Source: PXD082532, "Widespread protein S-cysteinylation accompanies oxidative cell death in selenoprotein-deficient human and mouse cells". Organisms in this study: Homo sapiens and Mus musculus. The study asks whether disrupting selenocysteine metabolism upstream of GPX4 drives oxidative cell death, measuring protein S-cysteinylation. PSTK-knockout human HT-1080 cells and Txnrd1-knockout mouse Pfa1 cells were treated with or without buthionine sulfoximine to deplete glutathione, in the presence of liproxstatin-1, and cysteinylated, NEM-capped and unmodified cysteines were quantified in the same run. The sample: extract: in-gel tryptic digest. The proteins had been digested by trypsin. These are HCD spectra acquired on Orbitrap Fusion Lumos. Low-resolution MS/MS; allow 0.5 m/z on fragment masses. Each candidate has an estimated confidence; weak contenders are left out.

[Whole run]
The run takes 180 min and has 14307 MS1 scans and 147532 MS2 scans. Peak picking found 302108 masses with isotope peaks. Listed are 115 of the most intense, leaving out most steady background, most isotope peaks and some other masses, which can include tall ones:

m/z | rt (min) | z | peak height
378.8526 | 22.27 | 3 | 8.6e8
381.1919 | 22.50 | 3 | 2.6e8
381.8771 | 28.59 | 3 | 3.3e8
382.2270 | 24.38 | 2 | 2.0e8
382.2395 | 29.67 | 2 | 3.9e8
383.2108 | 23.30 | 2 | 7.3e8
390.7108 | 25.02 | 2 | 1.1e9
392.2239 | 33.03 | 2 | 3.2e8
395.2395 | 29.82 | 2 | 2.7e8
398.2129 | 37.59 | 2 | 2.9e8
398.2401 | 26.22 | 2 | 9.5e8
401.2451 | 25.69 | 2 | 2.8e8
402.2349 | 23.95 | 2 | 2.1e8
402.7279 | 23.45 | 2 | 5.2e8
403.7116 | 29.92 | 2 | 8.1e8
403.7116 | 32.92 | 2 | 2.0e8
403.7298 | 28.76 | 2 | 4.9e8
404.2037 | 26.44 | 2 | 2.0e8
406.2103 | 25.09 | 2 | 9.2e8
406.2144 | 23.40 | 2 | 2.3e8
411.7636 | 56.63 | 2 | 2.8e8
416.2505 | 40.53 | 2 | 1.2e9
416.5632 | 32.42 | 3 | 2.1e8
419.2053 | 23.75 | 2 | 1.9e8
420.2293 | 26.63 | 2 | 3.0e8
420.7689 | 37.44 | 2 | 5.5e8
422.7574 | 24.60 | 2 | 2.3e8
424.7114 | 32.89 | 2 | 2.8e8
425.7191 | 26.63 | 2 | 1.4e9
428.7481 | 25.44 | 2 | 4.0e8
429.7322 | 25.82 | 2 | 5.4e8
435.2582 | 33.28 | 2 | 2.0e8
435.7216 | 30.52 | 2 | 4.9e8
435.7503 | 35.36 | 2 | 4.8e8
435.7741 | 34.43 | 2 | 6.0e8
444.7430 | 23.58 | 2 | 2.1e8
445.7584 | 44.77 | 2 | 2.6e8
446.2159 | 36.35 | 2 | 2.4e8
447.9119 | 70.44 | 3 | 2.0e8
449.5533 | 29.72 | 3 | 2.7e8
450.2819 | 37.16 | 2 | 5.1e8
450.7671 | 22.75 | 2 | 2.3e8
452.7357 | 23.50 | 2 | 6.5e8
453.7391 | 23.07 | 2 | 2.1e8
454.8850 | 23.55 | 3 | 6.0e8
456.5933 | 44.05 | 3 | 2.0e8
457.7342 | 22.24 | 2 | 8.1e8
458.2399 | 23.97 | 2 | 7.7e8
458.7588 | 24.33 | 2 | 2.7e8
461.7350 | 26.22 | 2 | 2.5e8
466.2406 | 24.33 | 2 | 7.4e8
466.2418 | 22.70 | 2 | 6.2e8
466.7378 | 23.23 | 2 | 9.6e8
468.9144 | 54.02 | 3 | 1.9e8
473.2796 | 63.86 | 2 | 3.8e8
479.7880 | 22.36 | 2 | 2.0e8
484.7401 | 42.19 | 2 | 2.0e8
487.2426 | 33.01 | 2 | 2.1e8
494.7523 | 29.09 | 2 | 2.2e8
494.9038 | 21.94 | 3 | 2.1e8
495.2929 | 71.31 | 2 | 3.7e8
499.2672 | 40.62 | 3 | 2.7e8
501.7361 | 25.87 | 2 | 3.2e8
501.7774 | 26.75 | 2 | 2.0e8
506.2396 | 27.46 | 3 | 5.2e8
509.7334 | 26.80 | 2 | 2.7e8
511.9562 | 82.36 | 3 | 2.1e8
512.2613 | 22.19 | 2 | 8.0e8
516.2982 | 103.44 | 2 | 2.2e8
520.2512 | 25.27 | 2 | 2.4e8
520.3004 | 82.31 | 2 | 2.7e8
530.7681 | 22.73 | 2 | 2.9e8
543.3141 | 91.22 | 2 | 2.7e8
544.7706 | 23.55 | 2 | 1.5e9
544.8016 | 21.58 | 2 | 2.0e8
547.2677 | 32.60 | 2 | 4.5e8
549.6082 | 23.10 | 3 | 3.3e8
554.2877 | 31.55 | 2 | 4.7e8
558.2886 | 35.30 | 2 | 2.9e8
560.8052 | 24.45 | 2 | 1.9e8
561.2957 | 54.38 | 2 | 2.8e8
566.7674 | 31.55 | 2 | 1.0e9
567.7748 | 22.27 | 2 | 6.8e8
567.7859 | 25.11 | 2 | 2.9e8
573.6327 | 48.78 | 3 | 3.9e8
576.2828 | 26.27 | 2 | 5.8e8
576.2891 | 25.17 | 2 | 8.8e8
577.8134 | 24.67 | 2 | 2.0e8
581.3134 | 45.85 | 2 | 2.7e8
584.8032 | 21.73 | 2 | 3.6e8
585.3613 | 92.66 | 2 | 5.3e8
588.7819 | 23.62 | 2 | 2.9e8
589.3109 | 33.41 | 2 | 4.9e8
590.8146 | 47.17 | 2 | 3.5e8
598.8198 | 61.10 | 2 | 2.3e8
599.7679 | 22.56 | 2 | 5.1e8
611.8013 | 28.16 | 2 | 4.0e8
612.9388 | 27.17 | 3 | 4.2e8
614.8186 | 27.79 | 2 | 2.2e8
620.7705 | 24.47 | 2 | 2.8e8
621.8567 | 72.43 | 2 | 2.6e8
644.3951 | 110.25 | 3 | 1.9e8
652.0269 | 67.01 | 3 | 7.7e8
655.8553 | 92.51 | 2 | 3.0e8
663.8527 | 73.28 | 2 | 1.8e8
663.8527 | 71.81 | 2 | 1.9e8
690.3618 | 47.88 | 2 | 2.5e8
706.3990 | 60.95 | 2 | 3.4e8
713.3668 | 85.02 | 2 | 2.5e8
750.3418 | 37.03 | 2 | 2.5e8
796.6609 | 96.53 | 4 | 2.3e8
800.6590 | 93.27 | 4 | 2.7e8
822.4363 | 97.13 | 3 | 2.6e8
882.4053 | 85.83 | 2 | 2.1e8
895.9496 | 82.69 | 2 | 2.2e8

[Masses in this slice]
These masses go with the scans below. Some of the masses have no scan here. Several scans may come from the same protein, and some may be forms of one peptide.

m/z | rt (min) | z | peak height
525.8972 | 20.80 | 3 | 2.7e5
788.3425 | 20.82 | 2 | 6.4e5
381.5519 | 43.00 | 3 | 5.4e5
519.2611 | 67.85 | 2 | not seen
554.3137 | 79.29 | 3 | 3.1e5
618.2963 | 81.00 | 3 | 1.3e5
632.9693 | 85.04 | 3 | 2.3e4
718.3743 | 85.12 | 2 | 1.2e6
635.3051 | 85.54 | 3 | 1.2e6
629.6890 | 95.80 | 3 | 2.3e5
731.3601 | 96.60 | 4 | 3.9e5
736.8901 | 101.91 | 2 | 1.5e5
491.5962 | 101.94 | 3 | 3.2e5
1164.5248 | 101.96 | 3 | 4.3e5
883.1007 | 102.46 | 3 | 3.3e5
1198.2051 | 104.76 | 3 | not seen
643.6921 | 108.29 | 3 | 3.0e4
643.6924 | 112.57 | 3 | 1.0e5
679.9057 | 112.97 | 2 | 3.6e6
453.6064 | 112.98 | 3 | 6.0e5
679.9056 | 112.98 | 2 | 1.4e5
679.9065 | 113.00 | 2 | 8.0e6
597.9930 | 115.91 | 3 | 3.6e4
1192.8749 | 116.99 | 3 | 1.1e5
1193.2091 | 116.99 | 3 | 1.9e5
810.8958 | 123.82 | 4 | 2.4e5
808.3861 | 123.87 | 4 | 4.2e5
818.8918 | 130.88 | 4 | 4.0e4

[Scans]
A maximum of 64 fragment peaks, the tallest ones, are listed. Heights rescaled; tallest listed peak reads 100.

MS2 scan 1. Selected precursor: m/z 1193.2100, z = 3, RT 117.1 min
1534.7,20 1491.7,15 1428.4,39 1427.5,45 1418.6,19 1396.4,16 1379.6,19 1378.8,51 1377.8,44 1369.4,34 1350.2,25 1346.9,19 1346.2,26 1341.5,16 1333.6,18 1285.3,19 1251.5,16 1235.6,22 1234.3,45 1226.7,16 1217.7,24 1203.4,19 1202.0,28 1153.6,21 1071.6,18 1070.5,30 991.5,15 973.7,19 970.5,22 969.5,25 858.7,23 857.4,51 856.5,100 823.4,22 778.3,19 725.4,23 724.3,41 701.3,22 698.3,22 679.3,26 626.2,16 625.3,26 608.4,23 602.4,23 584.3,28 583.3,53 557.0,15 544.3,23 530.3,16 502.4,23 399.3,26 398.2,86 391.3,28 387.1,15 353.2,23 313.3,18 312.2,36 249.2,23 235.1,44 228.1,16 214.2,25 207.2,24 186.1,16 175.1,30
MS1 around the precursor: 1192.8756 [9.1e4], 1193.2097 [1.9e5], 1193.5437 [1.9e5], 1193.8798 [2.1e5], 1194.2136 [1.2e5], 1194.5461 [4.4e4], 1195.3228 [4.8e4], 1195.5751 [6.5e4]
Matches:
1) YAYLNVVGMVGSIDNDFC[Nethylmaleimide]GTDM[Oxidation]TIGTDSALHR with an M+1 precursor [probable]
Protein: ATP-dependent 6-phosphofructokinase, platelet type (PFKP, Q01813, Homo sapiens)
Assigned peaks: {"175.1": "y1", "207.2": "a2", "235.1": "b2", "312.2": "y2", "398.2": "b3", "399.3": "b3 13C", "583.3": "y5", "625.3": "b5", "698.3": "y6", "724.3": "b6", "725.4": "b6 13C", "823.4": "b7 or y22+++", "856.5": "y8 or b16++", "969.5": "y9", "1070.5": "y10", "1071.6": "y10 13C", "1217.7": "y11", "1234.3": "y22++", "1377.8": "y25++", "1427.5": "y26++"}

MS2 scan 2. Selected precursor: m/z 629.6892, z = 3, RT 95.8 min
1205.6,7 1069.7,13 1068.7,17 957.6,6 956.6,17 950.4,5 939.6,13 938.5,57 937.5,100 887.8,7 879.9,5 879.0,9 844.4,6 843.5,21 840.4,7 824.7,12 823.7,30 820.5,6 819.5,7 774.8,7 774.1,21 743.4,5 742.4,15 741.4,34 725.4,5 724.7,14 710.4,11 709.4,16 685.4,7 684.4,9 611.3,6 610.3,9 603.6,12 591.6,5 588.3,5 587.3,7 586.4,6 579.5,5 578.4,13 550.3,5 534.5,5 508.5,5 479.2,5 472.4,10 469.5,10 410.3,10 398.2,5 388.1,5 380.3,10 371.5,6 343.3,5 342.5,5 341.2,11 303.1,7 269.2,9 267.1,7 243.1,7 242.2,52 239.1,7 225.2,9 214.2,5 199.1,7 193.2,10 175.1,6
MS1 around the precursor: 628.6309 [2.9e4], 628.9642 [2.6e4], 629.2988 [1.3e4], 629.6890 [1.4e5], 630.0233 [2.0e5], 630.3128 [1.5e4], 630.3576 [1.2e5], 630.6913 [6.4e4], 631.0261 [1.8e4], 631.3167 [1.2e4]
Matches:
1) LQVVLEHMPVGPDAILR [secure]
Protein: Large proline-rich protein BAG6 (BAG6, P46379, Homo sapiens)
Assigned peaks: {"175.1": "y1", "214.2": "a2", "225.2": "b2-NH3", "242.2": "b2", "341.2": "b3", "410.3": "b7++", "469.5": "y9++", "472.4": "y4", "587.3": "y5", "603.6": "y11++", "684.4": "y6", "724.7": "y13++", "741.4": "y7", "742.4": "y7 13C", "774.1": "y14++", "819.5": "b7", "823.7": "y15++", "840.4": "y8", "937.5": "y9", "938.5": "y9 13C", "950.4": "b8", "1068.7": "y10", "1069.7": "y10 13C", "1205.6": "y11"}

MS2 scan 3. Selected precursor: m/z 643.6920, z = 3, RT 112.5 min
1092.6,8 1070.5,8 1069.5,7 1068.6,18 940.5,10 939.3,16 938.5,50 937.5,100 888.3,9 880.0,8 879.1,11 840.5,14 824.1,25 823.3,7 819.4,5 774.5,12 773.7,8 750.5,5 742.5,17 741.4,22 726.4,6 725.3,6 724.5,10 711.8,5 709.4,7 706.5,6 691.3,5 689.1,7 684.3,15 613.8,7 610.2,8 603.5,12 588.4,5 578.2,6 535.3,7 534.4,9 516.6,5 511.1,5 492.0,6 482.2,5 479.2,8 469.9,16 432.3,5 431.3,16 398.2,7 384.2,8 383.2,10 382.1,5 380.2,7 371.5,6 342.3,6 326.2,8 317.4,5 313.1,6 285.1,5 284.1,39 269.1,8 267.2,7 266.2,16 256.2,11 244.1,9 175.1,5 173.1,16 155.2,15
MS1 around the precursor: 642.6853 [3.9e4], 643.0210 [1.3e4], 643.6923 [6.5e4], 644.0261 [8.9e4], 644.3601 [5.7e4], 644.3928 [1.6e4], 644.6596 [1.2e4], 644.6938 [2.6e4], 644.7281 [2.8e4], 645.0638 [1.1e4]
Against scan 2, the neutral mass is about 42.01 Da heavier. The peaks in common include scan 2's y1, y6, y7, y8, y9, y10 and y11++. Moved by the same mass, divided by the ion's charge: scan 2's b2 to 284.1, b3 to 383.2, b7++ to 431.3.
Matches:
1) [Acetyl]-LQVVLEHMPVGPDAILR [favoured]
Protein: Large proline-rich protein BAG6 (BAG6, P46379, Homo sapiens), if the peptide is right
Assigned peaks: {"175.1": "y1", "256.2": "a2", "266.2": "b2-H2O", "284.1": "b2", "383.2": "b3", "431.3": "b7++", "482.2": "b4", "603.5": "y11++", "684.3": "y6", "706.5": "b6-H2O", "724.5": "y13++ or b6", "741.4": "y7", "840.5": "y8", "937.5": "y9", "938.5": "y9 13C", "1068.6": "y10", "1069.5": "y10 13C"}

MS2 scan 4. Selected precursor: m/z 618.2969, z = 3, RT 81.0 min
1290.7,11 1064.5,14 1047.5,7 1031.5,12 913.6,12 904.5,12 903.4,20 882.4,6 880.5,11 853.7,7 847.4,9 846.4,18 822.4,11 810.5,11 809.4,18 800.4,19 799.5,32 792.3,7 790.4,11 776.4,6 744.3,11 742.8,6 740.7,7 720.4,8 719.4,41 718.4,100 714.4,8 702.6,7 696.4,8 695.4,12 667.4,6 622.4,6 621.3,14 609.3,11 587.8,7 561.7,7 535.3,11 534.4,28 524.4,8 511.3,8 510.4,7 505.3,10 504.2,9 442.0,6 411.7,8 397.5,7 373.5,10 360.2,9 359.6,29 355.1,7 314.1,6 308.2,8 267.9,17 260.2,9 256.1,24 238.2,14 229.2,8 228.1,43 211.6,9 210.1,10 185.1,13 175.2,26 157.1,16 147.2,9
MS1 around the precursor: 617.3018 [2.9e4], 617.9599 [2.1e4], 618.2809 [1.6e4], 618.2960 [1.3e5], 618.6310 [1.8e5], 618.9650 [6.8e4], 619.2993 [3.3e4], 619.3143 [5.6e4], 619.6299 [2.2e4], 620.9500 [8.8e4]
Matches:
1) [Acetyl]-NVLGHMQQGGAPSPFDR [probable]
Protein: ATP-dependent 6-phosphofructokinase, platelet type (PFKP, Q01813, Homo sapiens)
Assigned peaks: {"157.1": "b1", "175.2": "y1", "185.1": "b3++", "228.1": "a2", "238.2": "b2-H2O", "256.1": "b2", "267.9": "y4++", "359.6": "y6++", "411.7": "b7++", "504.2": "b9++", "534.4": "y4", "535.3": "y4 13C", "621.3": "y5", "622.4": "y5 13C", "714.4": "y13++", "718.4": "y6", "719.4": "y6 13C", "742.8": "y14++", "790.4": "y15-H2O++", "799.5": "y15++", "822.4": "b7", "846.4": "y8", "847.4": "y8 13C", "903.4": "y9", "904.5": "y9 13C", "1031.5": "y10", "1047.5": "b10-NH3", "1064.5": "b10", "1290.7": "y12"}

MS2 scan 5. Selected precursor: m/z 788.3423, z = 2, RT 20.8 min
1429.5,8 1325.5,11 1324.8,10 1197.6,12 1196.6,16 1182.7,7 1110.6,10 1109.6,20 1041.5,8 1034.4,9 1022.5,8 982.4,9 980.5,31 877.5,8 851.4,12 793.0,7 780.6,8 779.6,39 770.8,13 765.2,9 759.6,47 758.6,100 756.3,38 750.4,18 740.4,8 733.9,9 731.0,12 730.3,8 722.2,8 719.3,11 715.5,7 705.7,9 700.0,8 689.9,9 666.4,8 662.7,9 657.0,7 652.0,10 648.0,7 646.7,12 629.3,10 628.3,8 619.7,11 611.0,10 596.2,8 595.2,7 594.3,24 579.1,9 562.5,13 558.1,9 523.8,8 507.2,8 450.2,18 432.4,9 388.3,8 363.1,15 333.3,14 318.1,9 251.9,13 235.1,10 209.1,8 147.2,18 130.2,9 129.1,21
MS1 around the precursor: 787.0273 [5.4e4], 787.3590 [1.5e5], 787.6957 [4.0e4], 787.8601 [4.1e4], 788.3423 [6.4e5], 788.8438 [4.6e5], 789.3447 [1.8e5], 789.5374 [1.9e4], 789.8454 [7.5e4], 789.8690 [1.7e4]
Matches:
1) NDKSEEEQSSSSVK and a sodium ion in place of a proton (+21.982 Da), position not fixed by the fragments [probable]
Protein: Heterogeneous nuclear ribonucleoproteins C1/C2 (HNRNPC, P07910, Homo sapiens)
Assigned peaks: {"129.1": "y1-H2O", "147.2": "y1", "235.1": "b2-NH3", "251.9": "b2", "333.3": "y3", "363.1": "b3-NH3", "450.2": "b4-NH3", "507.2": "y5", "594.3": "y6", "595.2": "y6 13C", "596.2": "b5", "657.0": "b12-H2O++", "715.5": "b13++", "779.6": "parent-H2O++", "851.4": "y8", "980.5": "y9", "982.4": "b8", "1041.5": "a9", "1109.6": "y10", "1110.6": "y10 13C", "1196.6": "y11", "1197.6": "y11 13C", "1324.8": "y12", "1429.5": "b13"}

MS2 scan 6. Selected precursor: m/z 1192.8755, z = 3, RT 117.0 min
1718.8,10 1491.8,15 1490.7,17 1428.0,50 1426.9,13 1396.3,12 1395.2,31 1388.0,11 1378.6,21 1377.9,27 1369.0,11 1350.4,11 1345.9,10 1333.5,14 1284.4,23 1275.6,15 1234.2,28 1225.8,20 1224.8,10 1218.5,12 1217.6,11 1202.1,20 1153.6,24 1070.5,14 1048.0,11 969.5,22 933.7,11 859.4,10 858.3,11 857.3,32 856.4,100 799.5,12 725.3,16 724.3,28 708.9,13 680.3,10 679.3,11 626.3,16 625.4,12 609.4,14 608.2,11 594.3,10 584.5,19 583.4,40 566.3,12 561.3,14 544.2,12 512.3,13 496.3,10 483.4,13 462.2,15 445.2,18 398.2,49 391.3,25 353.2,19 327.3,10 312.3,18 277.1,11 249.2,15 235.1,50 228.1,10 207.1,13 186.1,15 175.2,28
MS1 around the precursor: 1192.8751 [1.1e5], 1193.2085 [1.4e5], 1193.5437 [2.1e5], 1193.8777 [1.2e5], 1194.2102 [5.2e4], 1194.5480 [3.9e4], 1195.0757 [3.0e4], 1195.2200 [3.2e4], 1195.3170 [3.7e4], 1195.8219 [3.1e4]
Matches:
1) YAYLNVVGMVGSIDNDFC[Nethylmaleimide]GTDM[Oxidation]TIGTDSALHR [secure]
Protein: ATP-dependent 6-phosphofructokinase, platelet type (PFKP, Q01813, Homo sapiens)
Assigned peaks: {"175.2": "y1", "207.1": "a2", "235.1": "b2", "312.3": "y2", "398.2": "b3", "496.3": "y4", "566.3": "y5-NH3", "583.4": "y5", "584.5": "y5 13C", "608.2": "b5-NH3", "609.4": "y11++", "625.4": "b5", "724.3": "b6", "725.3": "b6 13C", "799.5": "y7", "856.4": "y8", "857.3": "y8 13C", "933.7": "y16++", "969.5": "y9", "1048.0": "y18++", "1070.5": "y10", "1217.6": "y11", "1234.2": "y22++", "1377.9": "y25++", "1490.7": "y14", "1491.8": "y14 13C", "1718.8": "y15"}

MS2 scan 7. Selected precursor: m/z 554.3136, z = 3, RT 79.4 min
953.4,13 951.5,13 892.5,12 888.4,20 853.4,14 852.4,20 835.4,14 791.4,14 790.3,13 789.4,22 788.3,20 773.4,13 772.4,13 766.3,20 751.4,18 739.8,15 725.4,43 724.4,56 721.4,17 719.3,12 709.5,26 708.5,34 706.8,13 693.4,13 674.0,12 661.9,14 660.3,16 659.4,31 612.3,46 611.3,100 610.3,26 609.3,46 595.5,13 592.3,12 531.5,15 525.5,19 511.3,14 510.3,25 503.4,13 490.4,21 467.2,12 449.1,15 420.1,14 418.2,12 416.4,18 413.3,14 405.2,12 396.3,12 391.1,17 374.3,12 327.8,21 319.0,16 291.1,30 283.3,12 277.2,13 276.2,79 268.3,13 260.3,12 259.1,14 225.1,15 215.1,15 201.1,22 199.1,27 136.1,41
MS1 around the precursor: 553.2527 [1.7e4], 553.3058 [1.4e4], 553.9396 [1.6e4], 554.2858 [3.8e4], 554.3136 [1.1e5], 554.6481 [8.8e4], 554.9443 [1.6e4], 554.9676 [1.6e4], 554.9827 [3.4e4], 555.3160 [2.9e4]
Matches:
1) [Delta:H(2)C(2)]-IKELVVTQLGYDTR [favoured]
Protein: ATP-dependent 6-phosphofructokinase, platelet type (PFKP, Q01813, Homo sapiens), if the peptide is right
Assigned peaks: {"136.1": "Y immonium", "199.1": "b3++", "259.1": "y2-NH3", "268.3": "b2", "276.2": "y2", "391.1": "y3", "405.2": "b7++", "510.3": "b4", "609.3": "b5", "611.3": "y5", "612.3": "y5 13C", "693.4": "b12++", "708.5": "b6", "724.4": "y6", "835.4": "y7-NH3", "852.4": "y7", "853.4": "y7 13C", "953.4": "y8"}

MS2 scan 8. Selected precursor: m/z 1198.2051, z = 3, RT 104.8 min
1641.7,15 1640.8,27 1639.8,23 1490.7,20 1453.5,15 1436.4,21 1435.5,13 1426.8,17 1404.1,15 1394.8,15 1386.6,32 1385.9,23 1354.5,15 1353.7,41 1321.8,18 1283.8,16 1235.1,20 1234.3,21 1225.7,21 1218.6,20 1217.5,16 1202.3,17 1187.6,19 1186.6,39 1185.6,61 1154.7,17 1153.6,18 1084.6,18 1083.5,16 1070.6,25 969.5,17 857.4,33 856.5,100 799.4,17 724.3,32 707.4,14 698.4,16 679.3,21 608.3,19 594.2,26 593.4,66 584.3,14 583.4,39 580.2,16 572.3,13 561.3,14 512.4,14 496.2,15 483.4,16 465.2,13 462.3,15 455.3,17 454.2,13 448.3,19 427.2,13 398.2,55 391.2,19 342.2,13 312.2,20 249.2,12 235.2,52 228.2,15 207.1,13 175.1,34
Against scan 6, this peptide measures about 15.99 Da heavier. Recurring here: that scan's y5, y7, y8, y9, y10, y11, y14 and y22++. Shifted by that mass, divided by the ion's charge: scan 6's y25++ to 1385.9.
Matches:
1) YAYLNVVGM[Oxidation]VGSIDNDFC[Nethylmaleimide]GTDM[Oxidation]TIGTDSALHR [secure]
Protein: ATP-dependent 6-phosphofructokinase, platelet type (PFKP, Q01813, Homo sapiens)
Assigned peaks: {"175.1": "y1", "207.1": "a2", "235.2": "b2", "312.2": "y2", "398.2": "b3", "483.4": "a4", "496.2": "y4", "583.4": "y5", "584.3": "y5 13C", "608.3": "b5-NH3", "698.4": "y6", "707.4": "b6-NH3", "724.3": "b6", "799.4": "y7", "856.5": "y8", "857.4": "y8 13C", "969.5": "y9", "1070.6": "y10", "1217.5": "y11", "1234.3": "y22++", "1283.8": "y23++", "1385.9": "y25++", "1435.5": "y26++", "1490.7": "y14"}

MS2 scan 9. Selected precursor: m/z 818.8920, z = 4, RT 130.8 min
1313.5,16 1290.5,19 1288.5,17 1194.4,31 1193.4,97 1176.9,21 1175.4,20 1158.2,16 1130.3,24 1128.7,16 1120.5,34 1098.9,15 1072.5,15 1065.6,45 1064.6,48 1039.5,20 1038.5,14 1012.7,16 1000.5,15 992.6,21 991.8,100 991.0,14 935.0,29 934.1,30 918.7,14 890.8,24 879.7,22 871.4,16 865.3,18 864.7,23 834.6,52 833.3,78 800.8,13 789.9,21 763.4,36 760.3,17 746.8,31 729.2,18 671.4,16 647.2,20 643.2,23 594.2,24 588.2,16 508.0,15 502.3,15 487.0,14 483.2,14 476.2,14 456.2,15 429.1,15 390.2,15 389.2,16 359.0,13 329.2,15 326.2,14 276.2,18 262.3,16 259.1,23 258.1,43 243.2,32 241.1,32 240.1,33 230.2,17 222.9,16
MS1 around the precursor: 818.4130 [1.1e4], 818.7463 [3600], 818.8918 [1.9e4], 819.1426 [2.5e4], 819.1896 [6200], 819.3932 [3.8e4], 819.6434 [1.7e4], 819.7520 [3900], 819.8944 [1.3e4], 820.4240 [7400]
Matches: not identified

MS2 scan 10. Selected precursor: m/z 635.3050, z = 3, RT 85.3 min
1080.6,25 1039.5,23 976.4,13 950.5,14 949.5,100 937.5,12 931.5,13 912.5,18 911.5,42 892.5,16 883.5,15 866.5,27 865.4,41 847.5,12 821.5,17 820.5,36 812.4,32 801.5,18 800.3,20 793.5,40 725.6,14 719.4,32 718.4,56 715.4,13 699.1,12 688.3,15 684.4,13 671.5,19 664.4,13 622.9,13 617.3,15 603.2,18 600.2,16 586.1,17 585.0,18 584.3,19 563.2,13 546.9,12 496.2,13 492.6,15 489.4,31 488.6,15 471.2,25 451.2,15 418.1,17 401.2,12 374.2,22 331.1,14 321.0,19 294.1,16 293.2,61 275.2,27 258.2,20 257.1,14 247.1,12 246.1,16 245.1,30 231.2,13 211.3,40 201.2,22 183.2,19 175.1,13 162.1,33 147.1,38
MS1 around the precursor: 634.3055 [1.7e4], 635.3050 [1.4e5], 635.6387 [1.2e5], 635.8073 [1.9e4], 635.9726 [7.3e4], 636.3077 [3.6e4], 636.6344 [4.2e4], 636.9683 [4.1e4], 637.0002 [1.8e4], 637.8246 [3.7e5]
Matches:
1) LPLMEC[Nethylmaleimide]VQM[Oxidation]TQDVQK [secure]
Protein: ATP-dependent 6-phosphofructokinase, platelet type (PFKP, Q01813, Homo sapiens)
Assigned peaks: {"147.1": "y1", "183.2": "a2", "211.3": "b2", "257.1": "y2-H2O", "275.2": "y2", "374.2": "y3", "489.4": "y4", "546.9": "y9++", "584.3": "b5", "617.3": "y5", "718.4": "y6", "719.4": "y6 13C", "725.6": "y11++", "812.4": "b6", "847.5": "y13++ or y7-H2O", "865.4": "y7", "866.5": "y7 13C", "911.5": "b7", "912.5": "b7 13C", "976.4": "y8-NH3", "1039.5": "b8"}

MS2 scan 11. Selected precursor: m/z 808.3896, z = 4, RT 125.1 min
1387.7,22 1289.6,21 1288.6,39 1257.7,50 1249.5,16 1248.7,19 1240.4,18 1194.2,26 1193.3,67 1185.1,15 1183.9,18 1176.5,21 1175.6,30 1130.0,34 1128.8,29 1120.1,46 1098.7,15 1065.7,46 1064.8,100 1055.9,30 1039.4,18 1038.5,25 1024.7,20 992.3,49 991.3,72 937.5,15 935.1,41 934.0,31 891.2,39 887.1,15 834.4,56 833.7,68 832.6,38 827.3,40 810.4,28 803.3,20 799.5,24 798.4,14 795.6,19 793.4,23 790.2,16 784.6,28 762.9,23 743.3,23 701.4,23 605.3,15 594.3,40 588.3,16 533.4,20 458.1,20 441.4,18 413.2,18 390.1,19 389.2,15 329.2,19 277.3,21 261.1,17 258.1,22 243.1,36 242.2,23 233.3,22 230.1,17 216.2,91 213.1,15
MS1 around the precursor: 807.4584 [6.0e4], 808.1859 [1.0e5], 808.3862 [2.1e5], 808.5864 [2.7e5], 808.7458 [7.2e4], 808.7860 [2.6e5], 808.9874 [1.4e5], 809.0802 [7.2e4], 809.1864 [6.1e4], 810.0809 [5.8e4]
Matches:
1) TNLEFLQEQFNSIAAHVLHC[Nethylmaleimide]TDSGFGAR [secure]
Protein: Large proline-rich protein BAG6 (BAG6, P46379, Homo sapiens)
Assigned peaks: {"216.2": "b2", "329.2": "b3", "458.1": "b4", "588.3": "b5-NH3 or y10++", "594.3": "y6", "605.3": "b5", "701.4": "b6-NH3", "762.9": "y13++", "793.4": "y8-NH3", "798.4": "y14++", "810.4": "y8", "833.7": "y15++", "934.0": "y17++", "991.3": "y18++", "1038.5": "y9", "1039.4": "y9 13C", "1064.8": "y19++", "1128.8": "y20++", "1175.6": "y10", "1176.5": "y10 13C", "1193.3": "y21++", "1288.6": "y11", "1289.6": "y11 13C"}

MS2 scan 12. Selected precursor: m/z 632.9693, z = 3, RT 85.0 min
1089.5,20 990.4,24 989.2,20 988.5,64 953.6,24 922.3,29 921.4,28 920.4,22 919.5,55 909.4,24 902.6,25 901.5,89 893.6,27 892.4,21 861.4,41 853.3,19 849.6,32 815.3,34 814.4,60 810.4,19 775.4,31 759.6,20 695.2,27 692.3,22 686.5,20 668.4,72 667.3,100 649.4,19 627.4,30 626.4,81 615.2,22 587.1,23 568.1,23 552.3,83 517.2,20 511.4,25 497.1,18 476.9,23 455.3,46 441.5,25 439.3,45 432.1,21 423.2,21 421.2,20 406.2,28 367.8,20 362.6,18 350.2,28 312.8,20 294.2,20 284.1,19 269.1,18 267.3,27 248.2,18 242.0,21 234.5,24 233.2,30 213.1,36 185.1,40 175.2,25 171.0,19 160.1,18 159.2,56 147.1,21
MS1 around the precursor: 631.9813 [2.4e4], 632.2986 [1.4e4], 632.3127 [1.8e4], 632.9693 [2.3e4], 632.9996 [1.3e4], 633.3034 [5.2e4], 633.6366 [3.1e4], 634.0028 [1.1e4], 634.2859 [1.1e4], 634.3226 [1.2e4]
Matches:
1) VLHM[Oxidation]EPWSSFDIYTR [secure]
Protein: Dimethyladenosine transferase 2, mitochondrial (TFB2M, Q9H5Q4, Homo sapiens)
Assigned peaks: {"159.2": "W immonium", "175.2": "y1", "185.1": "a2", "213.1": "b2", "350.2": "b3", "421.2": "y3-H2O", "439.3": "y3", "455.3": "b7++", "552.3": "y4", "626.4": "b5", "627.4": "b5 13C", "667.3": "y5", "814.4": "y6", "815.3": "y6 13C", "901.5": "y7", "902.6": "y7 13C", "909.4": "b7", "988.5": "y8"}

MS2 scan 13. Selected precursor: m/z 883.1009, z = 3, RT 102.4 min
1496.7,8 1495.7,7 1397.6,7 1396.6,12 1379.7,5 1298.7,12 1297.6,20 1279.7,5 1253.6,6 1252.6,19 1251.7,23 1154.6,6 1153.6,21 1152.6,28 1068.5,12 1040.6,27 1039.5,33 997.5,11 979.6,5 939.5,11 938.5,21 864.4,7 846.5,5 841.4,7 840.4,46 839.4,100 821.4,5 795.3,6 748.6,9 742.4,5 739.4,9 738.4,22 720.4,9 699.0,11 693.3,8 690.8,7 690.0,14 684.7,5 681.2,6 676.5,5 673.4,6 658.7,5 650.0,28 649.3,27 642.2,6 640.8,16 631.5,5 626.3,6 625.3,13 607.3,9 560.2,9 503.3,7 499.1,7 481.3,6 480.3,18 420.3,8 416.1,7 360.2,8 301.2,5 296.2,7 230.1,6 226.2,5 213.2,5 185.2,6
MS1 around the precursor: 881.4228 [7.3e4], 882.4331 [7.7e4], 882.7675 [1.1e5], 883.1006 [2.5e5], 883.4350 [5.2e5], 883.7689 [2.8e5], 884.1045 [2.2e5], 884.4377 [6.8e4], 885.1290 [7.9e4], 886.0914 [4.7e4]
Matches:
1) ETAHSVLGSDANDVVITVPFDFGEK [secure]
Protein: Heat shock 70 kDa protein 14 (HSPA14, Q0VDF9, Homo sapiens)
Assigned peaks: {"213.2": "b2-H2O", "420.3": "y7++", "480.3": "y4", "481.3": "y4 13C", "607.3": "b6-H2O", "625.3": "b6", "626.3": "b6 13C", "640.8": "b13-NH3++ or b13-H2O++", "649.3": "b13++", "690.0": "b14-H2O++", "699.0": "b14++", "720.4": "b7-H2O", "738.4": "b7", "739.4": "b7 13C", "742.4": "y6", "748.6": "b15++", "795.3": "b8", "821.4": "y7-H2O", "839.4": "y7", "840.4": "y7 13C", "846.5": "b17-H2O++", "864.4": "b9-H2O", "938.5": "y8", "939.5": "y8 13C", "997.5": "b10", "1039.5": "y9", "1040.6": "y9 13C", "1068.5": "b11", "1152.6": "y10", "1153.6": "y10 13C", "1251.7": "y11", "1252.6": "y11 13C", "1297.6": "b13", "1298.7": "b13 13C", "1379.7": "b14-NH3", "1396.6": "b14", "1397.6": "b14 13C", "1495.7": "b15", "1496.7": "b15 13C"}

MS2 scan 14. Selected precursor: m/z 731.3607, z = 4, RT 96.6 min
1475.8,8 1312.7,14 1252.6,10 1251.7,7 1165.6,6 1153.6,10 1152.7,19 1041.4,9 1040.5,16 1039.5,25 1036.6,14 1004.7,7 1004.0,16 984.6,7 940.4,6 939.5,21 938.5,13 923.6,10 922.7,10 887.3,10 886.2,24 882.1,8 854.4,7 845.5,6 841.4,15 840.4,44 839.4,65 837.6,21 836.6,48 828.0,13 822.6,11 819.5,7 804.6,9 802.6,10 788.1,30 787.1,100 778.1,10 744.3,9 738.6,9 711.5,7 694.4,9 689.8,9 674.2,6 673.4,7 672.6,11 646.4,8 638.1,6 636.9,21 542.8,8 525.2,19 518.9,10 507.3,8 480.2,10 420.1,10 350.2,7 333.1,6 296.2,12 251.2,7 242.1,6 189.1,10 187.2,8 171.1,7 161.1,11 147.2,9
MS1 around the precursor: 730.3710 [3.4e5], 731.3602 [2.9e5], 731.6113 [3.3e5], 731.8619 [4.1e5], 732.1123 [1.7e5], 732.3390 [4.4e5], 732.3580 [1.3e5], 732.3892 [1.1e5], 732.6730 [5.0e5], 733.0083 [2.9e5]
Compared with scan 13, this peptide measures about 275.13 Da heavier. The peaks in common include that scan's y4, y7, y8, y9, y10 and y11. Moved by the same mass, divided by the ion's charge: scan 13's b13++ to 787.1 (b15++ here), b14++ to 836.6 (b16++ here), b15++ to 886.2 (b17++ here).
Matches:
1) M[Oxidation]KETAHSVLGSDANDVVITVPFDFGEK [secure]
Protein: Heat shock 70 kDa protein 14 (HSPA14, Q0VDF9, Homo sapiens)
Assigned peaks: {"147.2": "y1", "333.1": "y3", "480.2": "y4", "507.3": "b9++", "525.2": "b15+++", "636.9": "b12++", "672.6": "b13++", "778.1": "b15-H2O++", "787.1": "b15++", "836.6": "b16++", "839.4": "y7", "840.4": "y7 13C", "886.2": "b17++", "938.5": "y8", "1039.5": "y9", "1040.5": "y9 13C", "1152.7": "y10", "1153.6": "y10 13C", "1251.7": "y11"}

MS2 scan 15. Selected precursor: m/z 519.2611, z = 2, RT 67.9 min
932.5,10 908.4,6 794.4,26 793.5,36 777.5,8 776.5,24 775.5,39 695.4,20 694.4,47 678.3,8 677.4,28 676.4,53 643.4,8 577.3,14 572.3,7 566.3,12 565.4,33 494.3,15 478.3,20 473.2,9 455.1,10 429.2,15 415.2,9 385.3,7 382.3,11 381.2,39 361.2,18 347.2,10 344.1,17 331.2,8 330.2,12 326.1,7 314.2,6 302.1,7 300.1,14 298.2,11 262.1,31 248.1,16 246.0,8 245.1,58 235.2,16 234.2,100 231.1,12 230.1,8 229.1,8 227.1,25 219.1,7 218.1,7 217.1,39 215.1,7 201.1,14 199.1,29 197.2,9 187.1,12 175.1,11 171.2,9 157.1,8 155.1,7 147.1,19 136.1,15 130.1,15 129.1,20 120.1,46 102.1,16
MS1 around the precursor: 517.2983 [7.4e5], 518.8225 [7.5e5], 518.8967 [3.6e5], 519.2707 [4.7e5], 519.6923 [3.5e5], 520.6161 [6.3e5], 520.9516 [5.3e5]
Matches:
1) [Acetyl]-SDVEAIFSK [uncertain]
Protein: Heterogeneous nuclear ribonucleoproteins C1/C2 (HNRNPC, P07910, Homo sapiens) (or a close relative), if the peptide is right
Assigned peaks: {"102.1": "a1", "120.1": "F immonium", "129.1": "y1-H2O", "147.1": "y1", "217.1": "a2", "227.1": "b2-H2O", "234.2": "y2", "245.1": "b2", "326.1": "b3-H2O", "344.1": "b3", "381.2": "y3", "382.3": "y3 13C", "455.1": "b4-H2O or y8++", "473.2": "b4", "494.3": "y4", "565.4": "y5", "566.3": "y5 13C", "694.4": "y6", "695.4": "y6 13C", "793.5": "y7", "908.4": "y8"}

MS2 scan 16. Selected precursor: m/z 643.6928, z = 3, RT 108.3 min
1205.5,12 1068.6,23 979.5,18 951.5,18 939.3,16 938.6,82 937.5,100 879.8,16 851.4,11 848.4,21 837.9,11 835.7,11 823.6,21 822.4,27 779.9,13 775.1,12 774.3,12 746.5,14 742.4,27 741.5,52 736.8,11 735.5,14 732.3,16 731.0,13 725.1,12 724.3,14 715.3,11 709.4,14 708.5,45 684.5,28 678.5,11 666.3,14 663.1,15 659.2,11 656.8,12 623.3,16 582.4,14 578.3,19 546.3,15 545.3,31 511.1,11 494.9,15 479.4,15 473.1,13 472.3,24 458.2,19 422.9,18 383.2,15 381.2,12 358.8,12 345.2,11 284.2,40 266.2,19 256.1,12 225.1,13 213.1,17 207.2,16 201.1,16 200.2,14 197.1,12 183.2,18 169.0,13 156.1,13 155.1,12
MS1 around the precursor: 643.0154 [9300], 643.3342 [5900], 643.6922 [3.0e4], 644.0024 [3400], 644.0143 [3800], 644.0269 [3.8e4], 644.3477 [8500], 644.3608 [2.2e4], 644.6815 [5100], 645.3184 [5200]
Against scan 2, the neutral mass is about 42.01 Da heavier. Recurring here: that scan's y4, y6, y7, y9, y10 and y14++. Shifted by that mass: scan 2's b2 to 284.2, b3 to 383.2.
Matches:
1) [Acetyl]-LQVVLEHMPVGPDAILR [probable]
Protein: Large proline-rich protein BAG6 (BAG6, P46379, Homo sapiens)
Assigned peaks: {"156.1": "b1", "201.1": "y3++", "256.1": "a2", "266.2": "b2-H2O", "284.2": "b2", "383.2": "b3", "472.3": "y4", "545.3": "b9++", "623.3": "b11++", "684.5": "y6", "741.5": "y7", "742.4": "y7 13C", "774.3": "y14++", "937.5": "y9", "1068.6": "y10"}

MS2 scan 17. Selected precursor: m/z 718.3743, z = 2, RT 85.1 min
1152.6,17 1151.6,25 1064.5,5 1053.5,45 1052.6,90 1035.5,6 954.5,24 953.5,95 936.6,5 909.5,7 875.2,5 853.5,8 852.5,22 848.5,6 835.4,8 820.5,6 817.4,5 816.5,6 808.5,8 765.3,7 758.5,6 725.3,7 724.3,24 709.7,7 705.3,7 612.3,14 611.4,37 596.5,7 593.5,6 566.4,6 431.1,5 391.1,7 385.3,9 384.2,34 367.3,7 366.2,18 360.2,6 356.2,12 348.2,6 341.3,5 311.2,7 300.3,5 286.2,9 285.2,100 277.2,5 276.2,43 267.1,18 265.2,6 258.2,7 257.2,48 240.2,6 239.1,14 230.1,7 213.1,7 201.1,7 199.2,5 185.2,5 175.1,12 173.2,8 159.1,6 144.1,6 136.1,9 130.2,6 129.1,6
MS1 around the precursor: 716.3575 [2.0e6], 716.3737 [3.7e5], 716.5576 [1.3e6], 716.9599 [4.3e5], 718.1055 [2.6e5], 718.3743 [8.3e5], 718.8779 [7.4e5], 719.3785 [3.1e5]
Matches:
1) [Acetyl]-ELVVTQLGYDTR [uncertain]
Protein: ATP-dependent 6-phosphofructokinase, platelet type (PFKP, Q01813, Homo sapiens), if the peptide is right
Assigned peaks: {"136.1": "Y immonium", "144.1": "a1", "175.1": "y1", "257.2": "a2", "267.1": "b2-H2O", "276.2": "y2", "285.2": "b2", "356.2": "a3", "366.2": "b3-H2O", "384.2": "b3", "385.3": "b3 13C", "391.1": "y3", "566.4": "b5-H2O", "611.4": "y5", "612.3": "y5 13C", "724.3": "y6", "725.3": "y6 13C", "808.5": "b7-NH3", "835.4": "y7-NH3", "852.5": "y7", "853.5": "y7 13C", "936.6": "y8-NH3", "953.5": "y8", "954.5": "y8 13C", "1035.5": "y9-NH3", "1052.6": "y9", "1053.5": "y9 13C", "1151.6": "y10", "1152.6": "y10 13C"}

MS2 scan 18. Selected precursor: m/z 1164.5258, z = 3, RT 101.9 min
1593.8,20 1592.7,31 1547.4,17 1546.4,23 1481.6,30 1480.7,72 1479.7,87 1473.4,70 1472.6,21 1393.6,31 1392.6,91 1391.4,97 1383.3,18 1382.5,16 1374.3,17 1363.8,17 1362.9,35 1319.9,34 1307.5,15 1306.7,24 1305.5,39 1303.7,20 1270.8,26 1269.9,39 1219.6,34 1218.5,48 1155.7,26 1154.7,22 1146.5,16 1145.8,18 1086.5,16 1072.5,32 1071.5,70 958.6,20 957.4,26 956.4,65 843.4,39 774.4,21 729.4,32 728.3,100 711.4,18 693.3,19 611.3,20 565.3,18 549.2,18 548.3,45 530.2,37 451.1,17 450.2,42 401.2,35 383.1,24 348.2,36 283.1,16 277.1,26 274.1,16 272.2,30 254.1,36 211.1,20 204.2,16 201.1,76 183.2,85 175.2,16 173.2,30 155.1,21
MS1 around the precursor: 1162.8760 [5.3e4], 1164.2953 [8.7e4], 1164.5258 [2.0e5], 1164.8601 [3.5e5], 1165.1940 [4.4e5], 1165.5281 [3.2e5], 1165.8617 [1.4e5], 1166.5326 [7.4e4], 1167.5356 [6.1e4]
Matches:
1) [Acetyl]-SAAEM[Oxidation]YGSVTEHPSPSPLLSSSFDLDYDFQR [uncertain]
Protein: Heterogeneous nuclear ribonucleoproteins C1/C2 (HNRNPC, P07910, Homo sapiens), if the peptide is right
Assigned peaks: {"173.2": "a2", "175.2": "y1", "201.1": "b2", "254.1": "b3-H2O", "272.2": "b3", "283.1": "y4++", "383.1": "b4-H2O", "401.2": "b4", "450.2": "y3", "451.1": "y3 13C", "530.2": "b5-H2O", "548.3": "b5", "549.2": "b5 13C", "565.3": "y4", "693.3": "b6-H2O", "711.4": "b6 or y5-NH3", "728.3": "y5", "729.4": "y5 13C", "843.4": "y6", "956.4": "y7", "957.4": "y7 13C", "1071.5": "y8", "1072.5": "y8 13C", "1145.8": "y20-H2O++", "1154.7": "y20++", "1218.5": "y9", "1219.6": "y9 13C", "1269.9": "y22++", "1305.5": "y10", "1306.7": "y10 13C", "1362.9": "y24++", "1382.5": "b26++ or y25-H2O++", "1391.4": "y25++", "1392.6": "y11", "1393.6": "y11 13C", "1472.6": "y26++", "1479.7": "y12", "1480.7": "y12 13C", "1546.4": "y27++", "1592.7": "y13", "1593.8": "y13 13C"}

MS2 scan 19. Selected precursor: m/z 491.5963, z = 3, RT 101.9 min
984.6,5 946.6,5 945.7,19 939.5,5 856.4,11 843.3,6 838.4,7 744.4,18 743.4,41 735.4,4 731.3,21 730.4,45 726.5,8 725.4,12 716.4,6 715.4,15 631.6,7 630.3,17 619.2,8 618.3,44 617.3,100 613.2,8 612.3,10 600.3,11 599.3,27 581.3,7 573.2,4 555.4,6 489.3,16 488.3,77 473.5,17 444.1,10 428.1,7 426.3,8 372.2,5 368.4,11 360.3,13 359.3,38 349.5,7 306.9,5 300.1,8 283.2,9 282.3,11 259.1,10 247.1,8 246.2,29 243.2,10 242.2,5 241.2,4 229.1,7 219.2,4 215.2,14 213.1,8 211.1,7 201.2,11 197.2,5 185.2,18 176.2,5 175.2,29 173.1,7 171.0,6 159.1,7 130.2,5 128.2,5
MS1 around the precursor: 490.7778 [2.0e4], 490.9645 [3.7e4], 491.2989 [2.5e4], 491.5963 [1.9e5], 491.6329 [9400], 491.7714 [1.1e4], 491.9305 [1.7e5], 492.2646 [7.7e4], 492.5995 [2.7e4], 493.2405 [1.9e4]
Matches:
1) [Acetyl]-KEWSGLLEELAR [probable]
Protein: ATP-dependent 6-phosphofructokinase, platelet type (PFKP, Q01813, Homo sapiens)
Assigned peaks: {"159.1": "W immonium", "175.2": "y1", "229.1": "y2-NH3", "246.2": "y2", "300.1": "b2", "359.3": "y3", "360.3": "y3 13C", "372.2": "b6++", "488.3": "y4", "489.3": "y4 13C", "573.2": "b4", "599.3": "y5-H2O", "612.3": "b5-H2O", "617.3": "y5", "618.3": "y5 13C", "630.3": "b5", "730.4": "y6", "731.3": "y6 13C", "743.4": "b6", "744.4": "b6 13C", "838.4": "b7-H2O", "856.4": "b7"}

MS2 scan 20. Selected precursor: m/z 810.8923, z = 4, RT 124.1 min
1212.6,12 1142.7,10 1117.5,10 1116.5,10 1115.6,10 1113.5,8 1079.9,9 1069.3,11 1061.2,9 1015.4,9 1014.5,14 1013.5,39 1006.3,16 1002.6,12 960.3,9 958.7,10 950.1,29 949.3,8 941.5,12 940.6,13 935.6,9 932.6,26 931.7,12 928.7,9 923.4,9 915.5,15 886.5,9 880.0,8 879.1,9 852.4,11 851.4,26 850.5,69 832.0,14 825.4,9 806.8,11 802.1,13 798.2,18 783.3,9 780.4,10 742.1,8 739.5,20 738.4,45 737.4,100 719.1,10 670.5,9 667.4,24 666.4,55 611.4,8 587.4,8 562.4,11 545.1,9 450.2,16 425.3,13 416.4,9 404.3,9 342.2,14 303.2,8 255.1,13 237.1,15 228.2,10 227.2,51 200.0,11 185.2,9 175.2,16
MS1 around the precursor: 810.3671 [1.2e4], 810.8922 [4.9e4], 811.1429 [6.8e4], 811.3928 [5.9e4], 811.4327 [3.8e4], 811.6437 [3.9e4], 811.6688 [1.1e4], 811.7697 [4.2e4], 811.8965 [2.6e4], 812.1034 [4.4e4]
Matches:
1) [Acetyl]-VLSTNTDDNIGGAHFTETLAQYLASEFQR [favoured]
Protein: Heat shock 70 kDa protein 14 (HSPA14, Q0VDF9, Homo sapiens), if the peptide is right
Assigned peaks: {"175.2": "y1", "227.2": "a2", "237.1": "b2-H2O", "303.2": "y2", "342.2": "b3", "425.3": "b4-H2O", "450.2": "y3", "666.4": "y5", "667.4": "y5 13C", "737.4": "y6", "738.4": "y6 13C", "850.5": "y7", "851.4": "y7 13C", "958.7": "b18++", "1002.6": "b9", "1013.5": "y8", "1014.5": "y8 13C", "1115.6": "b10", "1212.6": "y10"}

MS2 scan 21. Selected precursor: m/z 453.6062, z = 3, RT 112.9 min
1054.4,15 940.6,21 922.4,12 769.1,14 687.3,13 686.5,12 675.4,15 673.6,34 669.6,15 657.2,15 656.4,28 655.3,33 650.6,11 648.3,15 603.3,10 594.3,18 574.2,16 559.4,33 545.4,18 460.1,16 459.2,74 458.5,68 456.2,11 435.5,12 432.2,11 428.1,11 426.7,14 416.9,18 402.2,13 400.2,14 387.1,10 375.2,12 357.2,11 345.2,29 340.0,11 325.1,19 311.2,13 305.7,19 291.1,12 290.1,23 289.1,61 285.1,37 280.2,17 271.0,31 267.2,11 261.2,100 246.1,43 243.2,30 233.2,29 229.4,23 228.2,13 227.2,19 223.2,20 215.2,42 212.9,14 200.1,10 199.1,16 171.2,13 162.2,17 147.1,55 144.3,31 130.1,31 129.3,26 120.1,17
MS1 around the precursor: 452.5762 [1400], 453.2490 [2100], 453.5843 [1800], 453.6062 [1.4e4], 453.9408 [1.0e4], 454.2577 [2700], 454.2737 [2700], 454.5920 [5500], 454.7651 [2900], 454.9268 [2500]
Matches:
1) [Acetyl]-VFIGNLNTLVVK [probable]
Protein: Heterogeneous nuclear ribonucleoproteins C1/C2 (HNRNPC, P07910, Homo sapiens) (or a close relative)
Assigned peaks: {"120.1": "F immonium", "147.1": "y1", "246.1": "y2", "261.2": "a2", "280.2": "y5++", "289.1": "b2", "345.2": "y3", "402.2": "b3", "458.5": "y4", "459.2": "b4", "460.1": "b4 13C", "559.4": "y5", "673.6": "y6", "686.5": "b6"}

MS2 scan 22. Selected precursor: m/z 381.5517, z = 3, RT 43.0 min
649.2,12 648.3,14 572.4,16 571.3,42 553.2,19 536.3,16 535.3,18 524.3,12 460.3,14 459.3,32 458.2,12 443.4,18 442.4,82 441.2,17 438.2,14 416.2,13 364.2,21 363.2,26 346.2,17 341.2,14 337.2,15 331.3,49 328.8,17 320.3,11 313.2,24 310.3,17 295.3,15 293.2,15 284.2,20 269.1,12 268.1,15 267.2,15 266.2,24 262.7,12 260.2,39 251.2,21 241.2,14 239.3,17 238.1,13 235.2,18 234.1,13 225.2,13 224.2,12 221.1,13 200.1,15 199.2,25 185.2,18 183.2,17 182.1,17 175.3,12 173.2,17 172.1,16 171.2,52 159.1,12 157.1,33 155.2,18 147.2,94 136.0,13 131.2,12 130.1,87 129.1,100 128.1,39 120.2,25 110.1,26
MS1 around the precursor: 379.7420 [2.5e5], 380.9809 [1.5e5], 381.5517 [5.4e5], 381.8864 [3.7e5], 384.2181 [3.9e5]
Matches:
1) [Acetyl]-LKGDDLQAIK [probable]
Protein: Heterogeneous nuclear ribonucleoproteins C1/C2 (HNRNPC, P07910, Homo sapiens) (or a close relative)
Assigned peaks: {"128.1": "a1", "129.1": "y1-H2O", "147.2": "y1", "171.2": "b3++", "260.2": "y2", "266.2": "b2-H2O", "284.2": "b2", "331.3": "y3", "341.2": "b3", "442.4": "b8++", "459.3": "y4", "571.3": "b5"}

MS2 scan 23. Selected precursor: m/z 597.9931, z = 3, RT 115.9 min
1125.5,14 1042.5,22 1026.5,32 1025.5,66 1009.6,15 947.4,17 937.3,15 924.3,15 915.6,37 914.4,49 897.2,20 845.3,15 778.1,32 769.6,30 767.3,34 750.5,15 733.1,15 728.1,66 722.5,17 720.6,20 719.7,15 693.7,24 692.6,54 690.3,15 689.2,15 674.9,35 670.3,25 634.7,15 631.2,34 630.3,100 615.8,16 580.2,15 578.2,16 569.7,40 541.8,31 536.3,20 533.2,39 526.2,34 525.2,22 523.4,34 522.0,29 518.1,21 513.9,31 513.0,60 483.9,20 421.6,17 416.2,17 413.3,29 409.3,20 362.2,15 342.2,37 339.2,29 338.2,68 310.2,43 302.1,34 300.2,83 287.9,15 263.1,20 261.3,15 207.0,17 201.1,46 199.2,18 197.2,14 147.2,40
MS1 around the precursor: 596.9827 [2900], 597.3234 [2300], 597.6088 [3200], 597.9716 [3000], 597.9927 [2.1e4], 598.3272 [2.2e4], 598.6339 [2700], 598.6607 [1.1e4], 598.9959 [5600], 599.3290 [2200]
Matches:
1) [Gln->pyro-Glu]-QLLADIIQFHPGDTLK [secure]
Protein: Ras GTPase-activating-like protein IQGAP3 (IQGAP3, Q86VI3, Homo sapiens)
Assigned peaks: {"147.2": "y1", "197.2": "a2", "310.2": "a3", "338.2": "b3", "409.3": "b4", "522.0": "y9++", "523.4": "y14+++", "533.2": "y5", "578.2": "y10++", "630.3": "y6", "631.2": "y6 13C", "634.7": "y11++", "692.6": "y12++", "728.1": "y13++", "750.5": "b7", "767.3": "y7", "914.4": "y8", "1025.5": "b9", "1026.5": "b9 13C", "1042.5": "y9"}

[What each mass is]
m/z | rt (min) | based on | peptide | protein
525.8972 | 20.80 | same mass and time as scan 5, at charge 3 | NDKSEEEQSSSSVK with a sodium ion in place of a proton (+21.982 Da); the site is not settled | HNRNPC
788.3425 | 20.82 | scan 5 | NDKSEEEQSSSSVK plus a sodium ion in place of a proton (+21.982 Da), site not determined | HNRNPC
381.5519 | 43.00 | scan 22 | [Acetyl]-LKGDDLQAIK | HNRNPC (or a close relative)
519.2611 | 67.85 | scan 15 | [Acetyl]-SDVEAIFSK (uncertain) | HNRNPC (or a close relative), if the peptide is right
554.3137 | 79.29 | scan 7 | [Delta:H(2)C(2)]-IKELVVTQLGYDTR (uncertain) | PFKP, if the peptide is right
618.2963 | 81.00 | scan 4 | [Acetyl]-NVLGHMQQGGAPSPFDR | PFKP
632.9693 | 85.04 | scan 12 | VLHM[Oxidation]EPWSSFDIYTR | TFB2M
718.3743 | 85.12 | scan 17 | [Acetyl]-ELVVTQLGYDTR (only a guess) | PFKP, if the peptide is right
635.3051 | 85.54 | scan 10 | LPLMEC[Nethylmaleimide]VQM[Oxidation]TQDVQK | PFKP
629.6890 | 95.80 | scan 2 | LQVVLEHMPVGPDAILR | BAG6
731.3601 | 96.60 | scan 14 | M[Oxidation]KETAHSVLGSDANDVVITVPFDFGEK | HSPA14
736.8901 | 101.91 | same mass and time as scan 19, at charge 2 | [Acetyl]-KEWSGLLEELAR | PFKP
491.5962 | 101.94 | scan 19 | [Acetyl]-KEWSGLLEELAR | PFKP
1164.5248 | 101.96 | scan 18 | [Acetyl]-SAAEM[Oxidation]YGSVTEHPSPSPLLSSSFDLDYDFQR (only a guess) | HNRNPC, if the peptide is right
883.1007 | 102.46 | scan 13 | ETAHSVLGSDANDVVITVPFDFGEK | HSPA14
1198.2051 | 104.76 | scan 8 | YAYLNVVGM[Oxidation]VGSIDNDFC[Nethylmaleimide]GTDM[Oxidation]TIGTDSALHR | PFKP
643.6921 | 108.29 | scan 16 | [Acetyl]-LQVVLEHMPVGPDAILR | BAG6
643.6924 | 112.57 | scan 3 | [Acetyl]-LQVVLEHMPVGPDAILR (uncertain) | BAG6, if the peptide is right
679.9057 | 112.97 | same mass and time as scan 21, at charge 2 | [Acetyl]-VFIGNLNTLVVK | HNRNPC (or a close relative)
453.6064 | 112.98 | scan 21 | [Acetyl]-VFIGNLNTLVVK | HNRNPC (or a close relative)
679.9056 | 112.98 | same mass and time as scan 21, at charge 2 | [Acetyl]-VFIGNLNTLVVK | HNRNPC (or a close relative)
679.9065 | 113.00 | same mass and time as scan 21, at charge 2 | [Acetyl]-VFIGNLNTLVVK | HNRNPC (or a close relative)
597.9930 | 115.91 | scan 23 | [Gln->pyro-Glu]-QLLADIIQFHPGDTLK | IQGAP3
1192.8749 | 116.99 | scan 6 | YAYLNVVGMVGSIDNDFC[Nethylmaleimide]GTDM[Oxidation]TIGTDSALHR | PFKP
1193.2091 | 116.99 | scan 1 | YAYLNVVGMVGSIDNDFC[Nethylmaleimide]GTDM[Oxidation]TIGTDSALHR with an M+1 precursor | PFKP
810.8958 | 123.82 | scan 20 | [Acetyl]-VLSTNTDDNIGGAHFTETLAQYLASEFQR (uncertain) | HSPA14, if the peptide is right
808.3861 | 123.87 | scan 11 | TNLEFLQEQFNSIAAHVLHC[Nethylmaleimide]TDSGFGAR | BAG6
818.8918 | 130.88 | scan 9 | unlabelled | -

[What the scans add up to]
- Scans 1, 4, 6, 8, 10 and 19: 4 peptides of ATP-dependent 6-phosphofructokinase, platelet type (PFKP, Q01813, Homo sapiens). These scans cover residues 139-150, 162-193, 355-369 and 667-683 of its 784 residues. Scans 7 and 17 may belong here too.
- Scans 2, 11 and 16: 2 peptides of Large proline-rich protein BAG6 (BAG6, P46379, Homo sapiens). These scans cover residues 837-864 and 922-938 of its 1132 residues. Scan 3 may belong here too.
- Scans 5, 21 and 22: 3 peptides of Heterogeneous nuclear ribonucleoproteins C1/C2 (HNRNPC, P07910, Homo sapiens). These scans cover residues 18-29, 188-197 and 230-243 of its 306 residues. 2 of the peptides could also come from a close relative. Scans 15 and 18 may belong here too.
- Scans 13 and 14: 2 peptides of Heat shock 70 kDa protein 14 (HSPA14, Q0VDF9, Homo sapiens). These scans cover residues 124-150 of its 509 residues. Scan 20 may belong here too.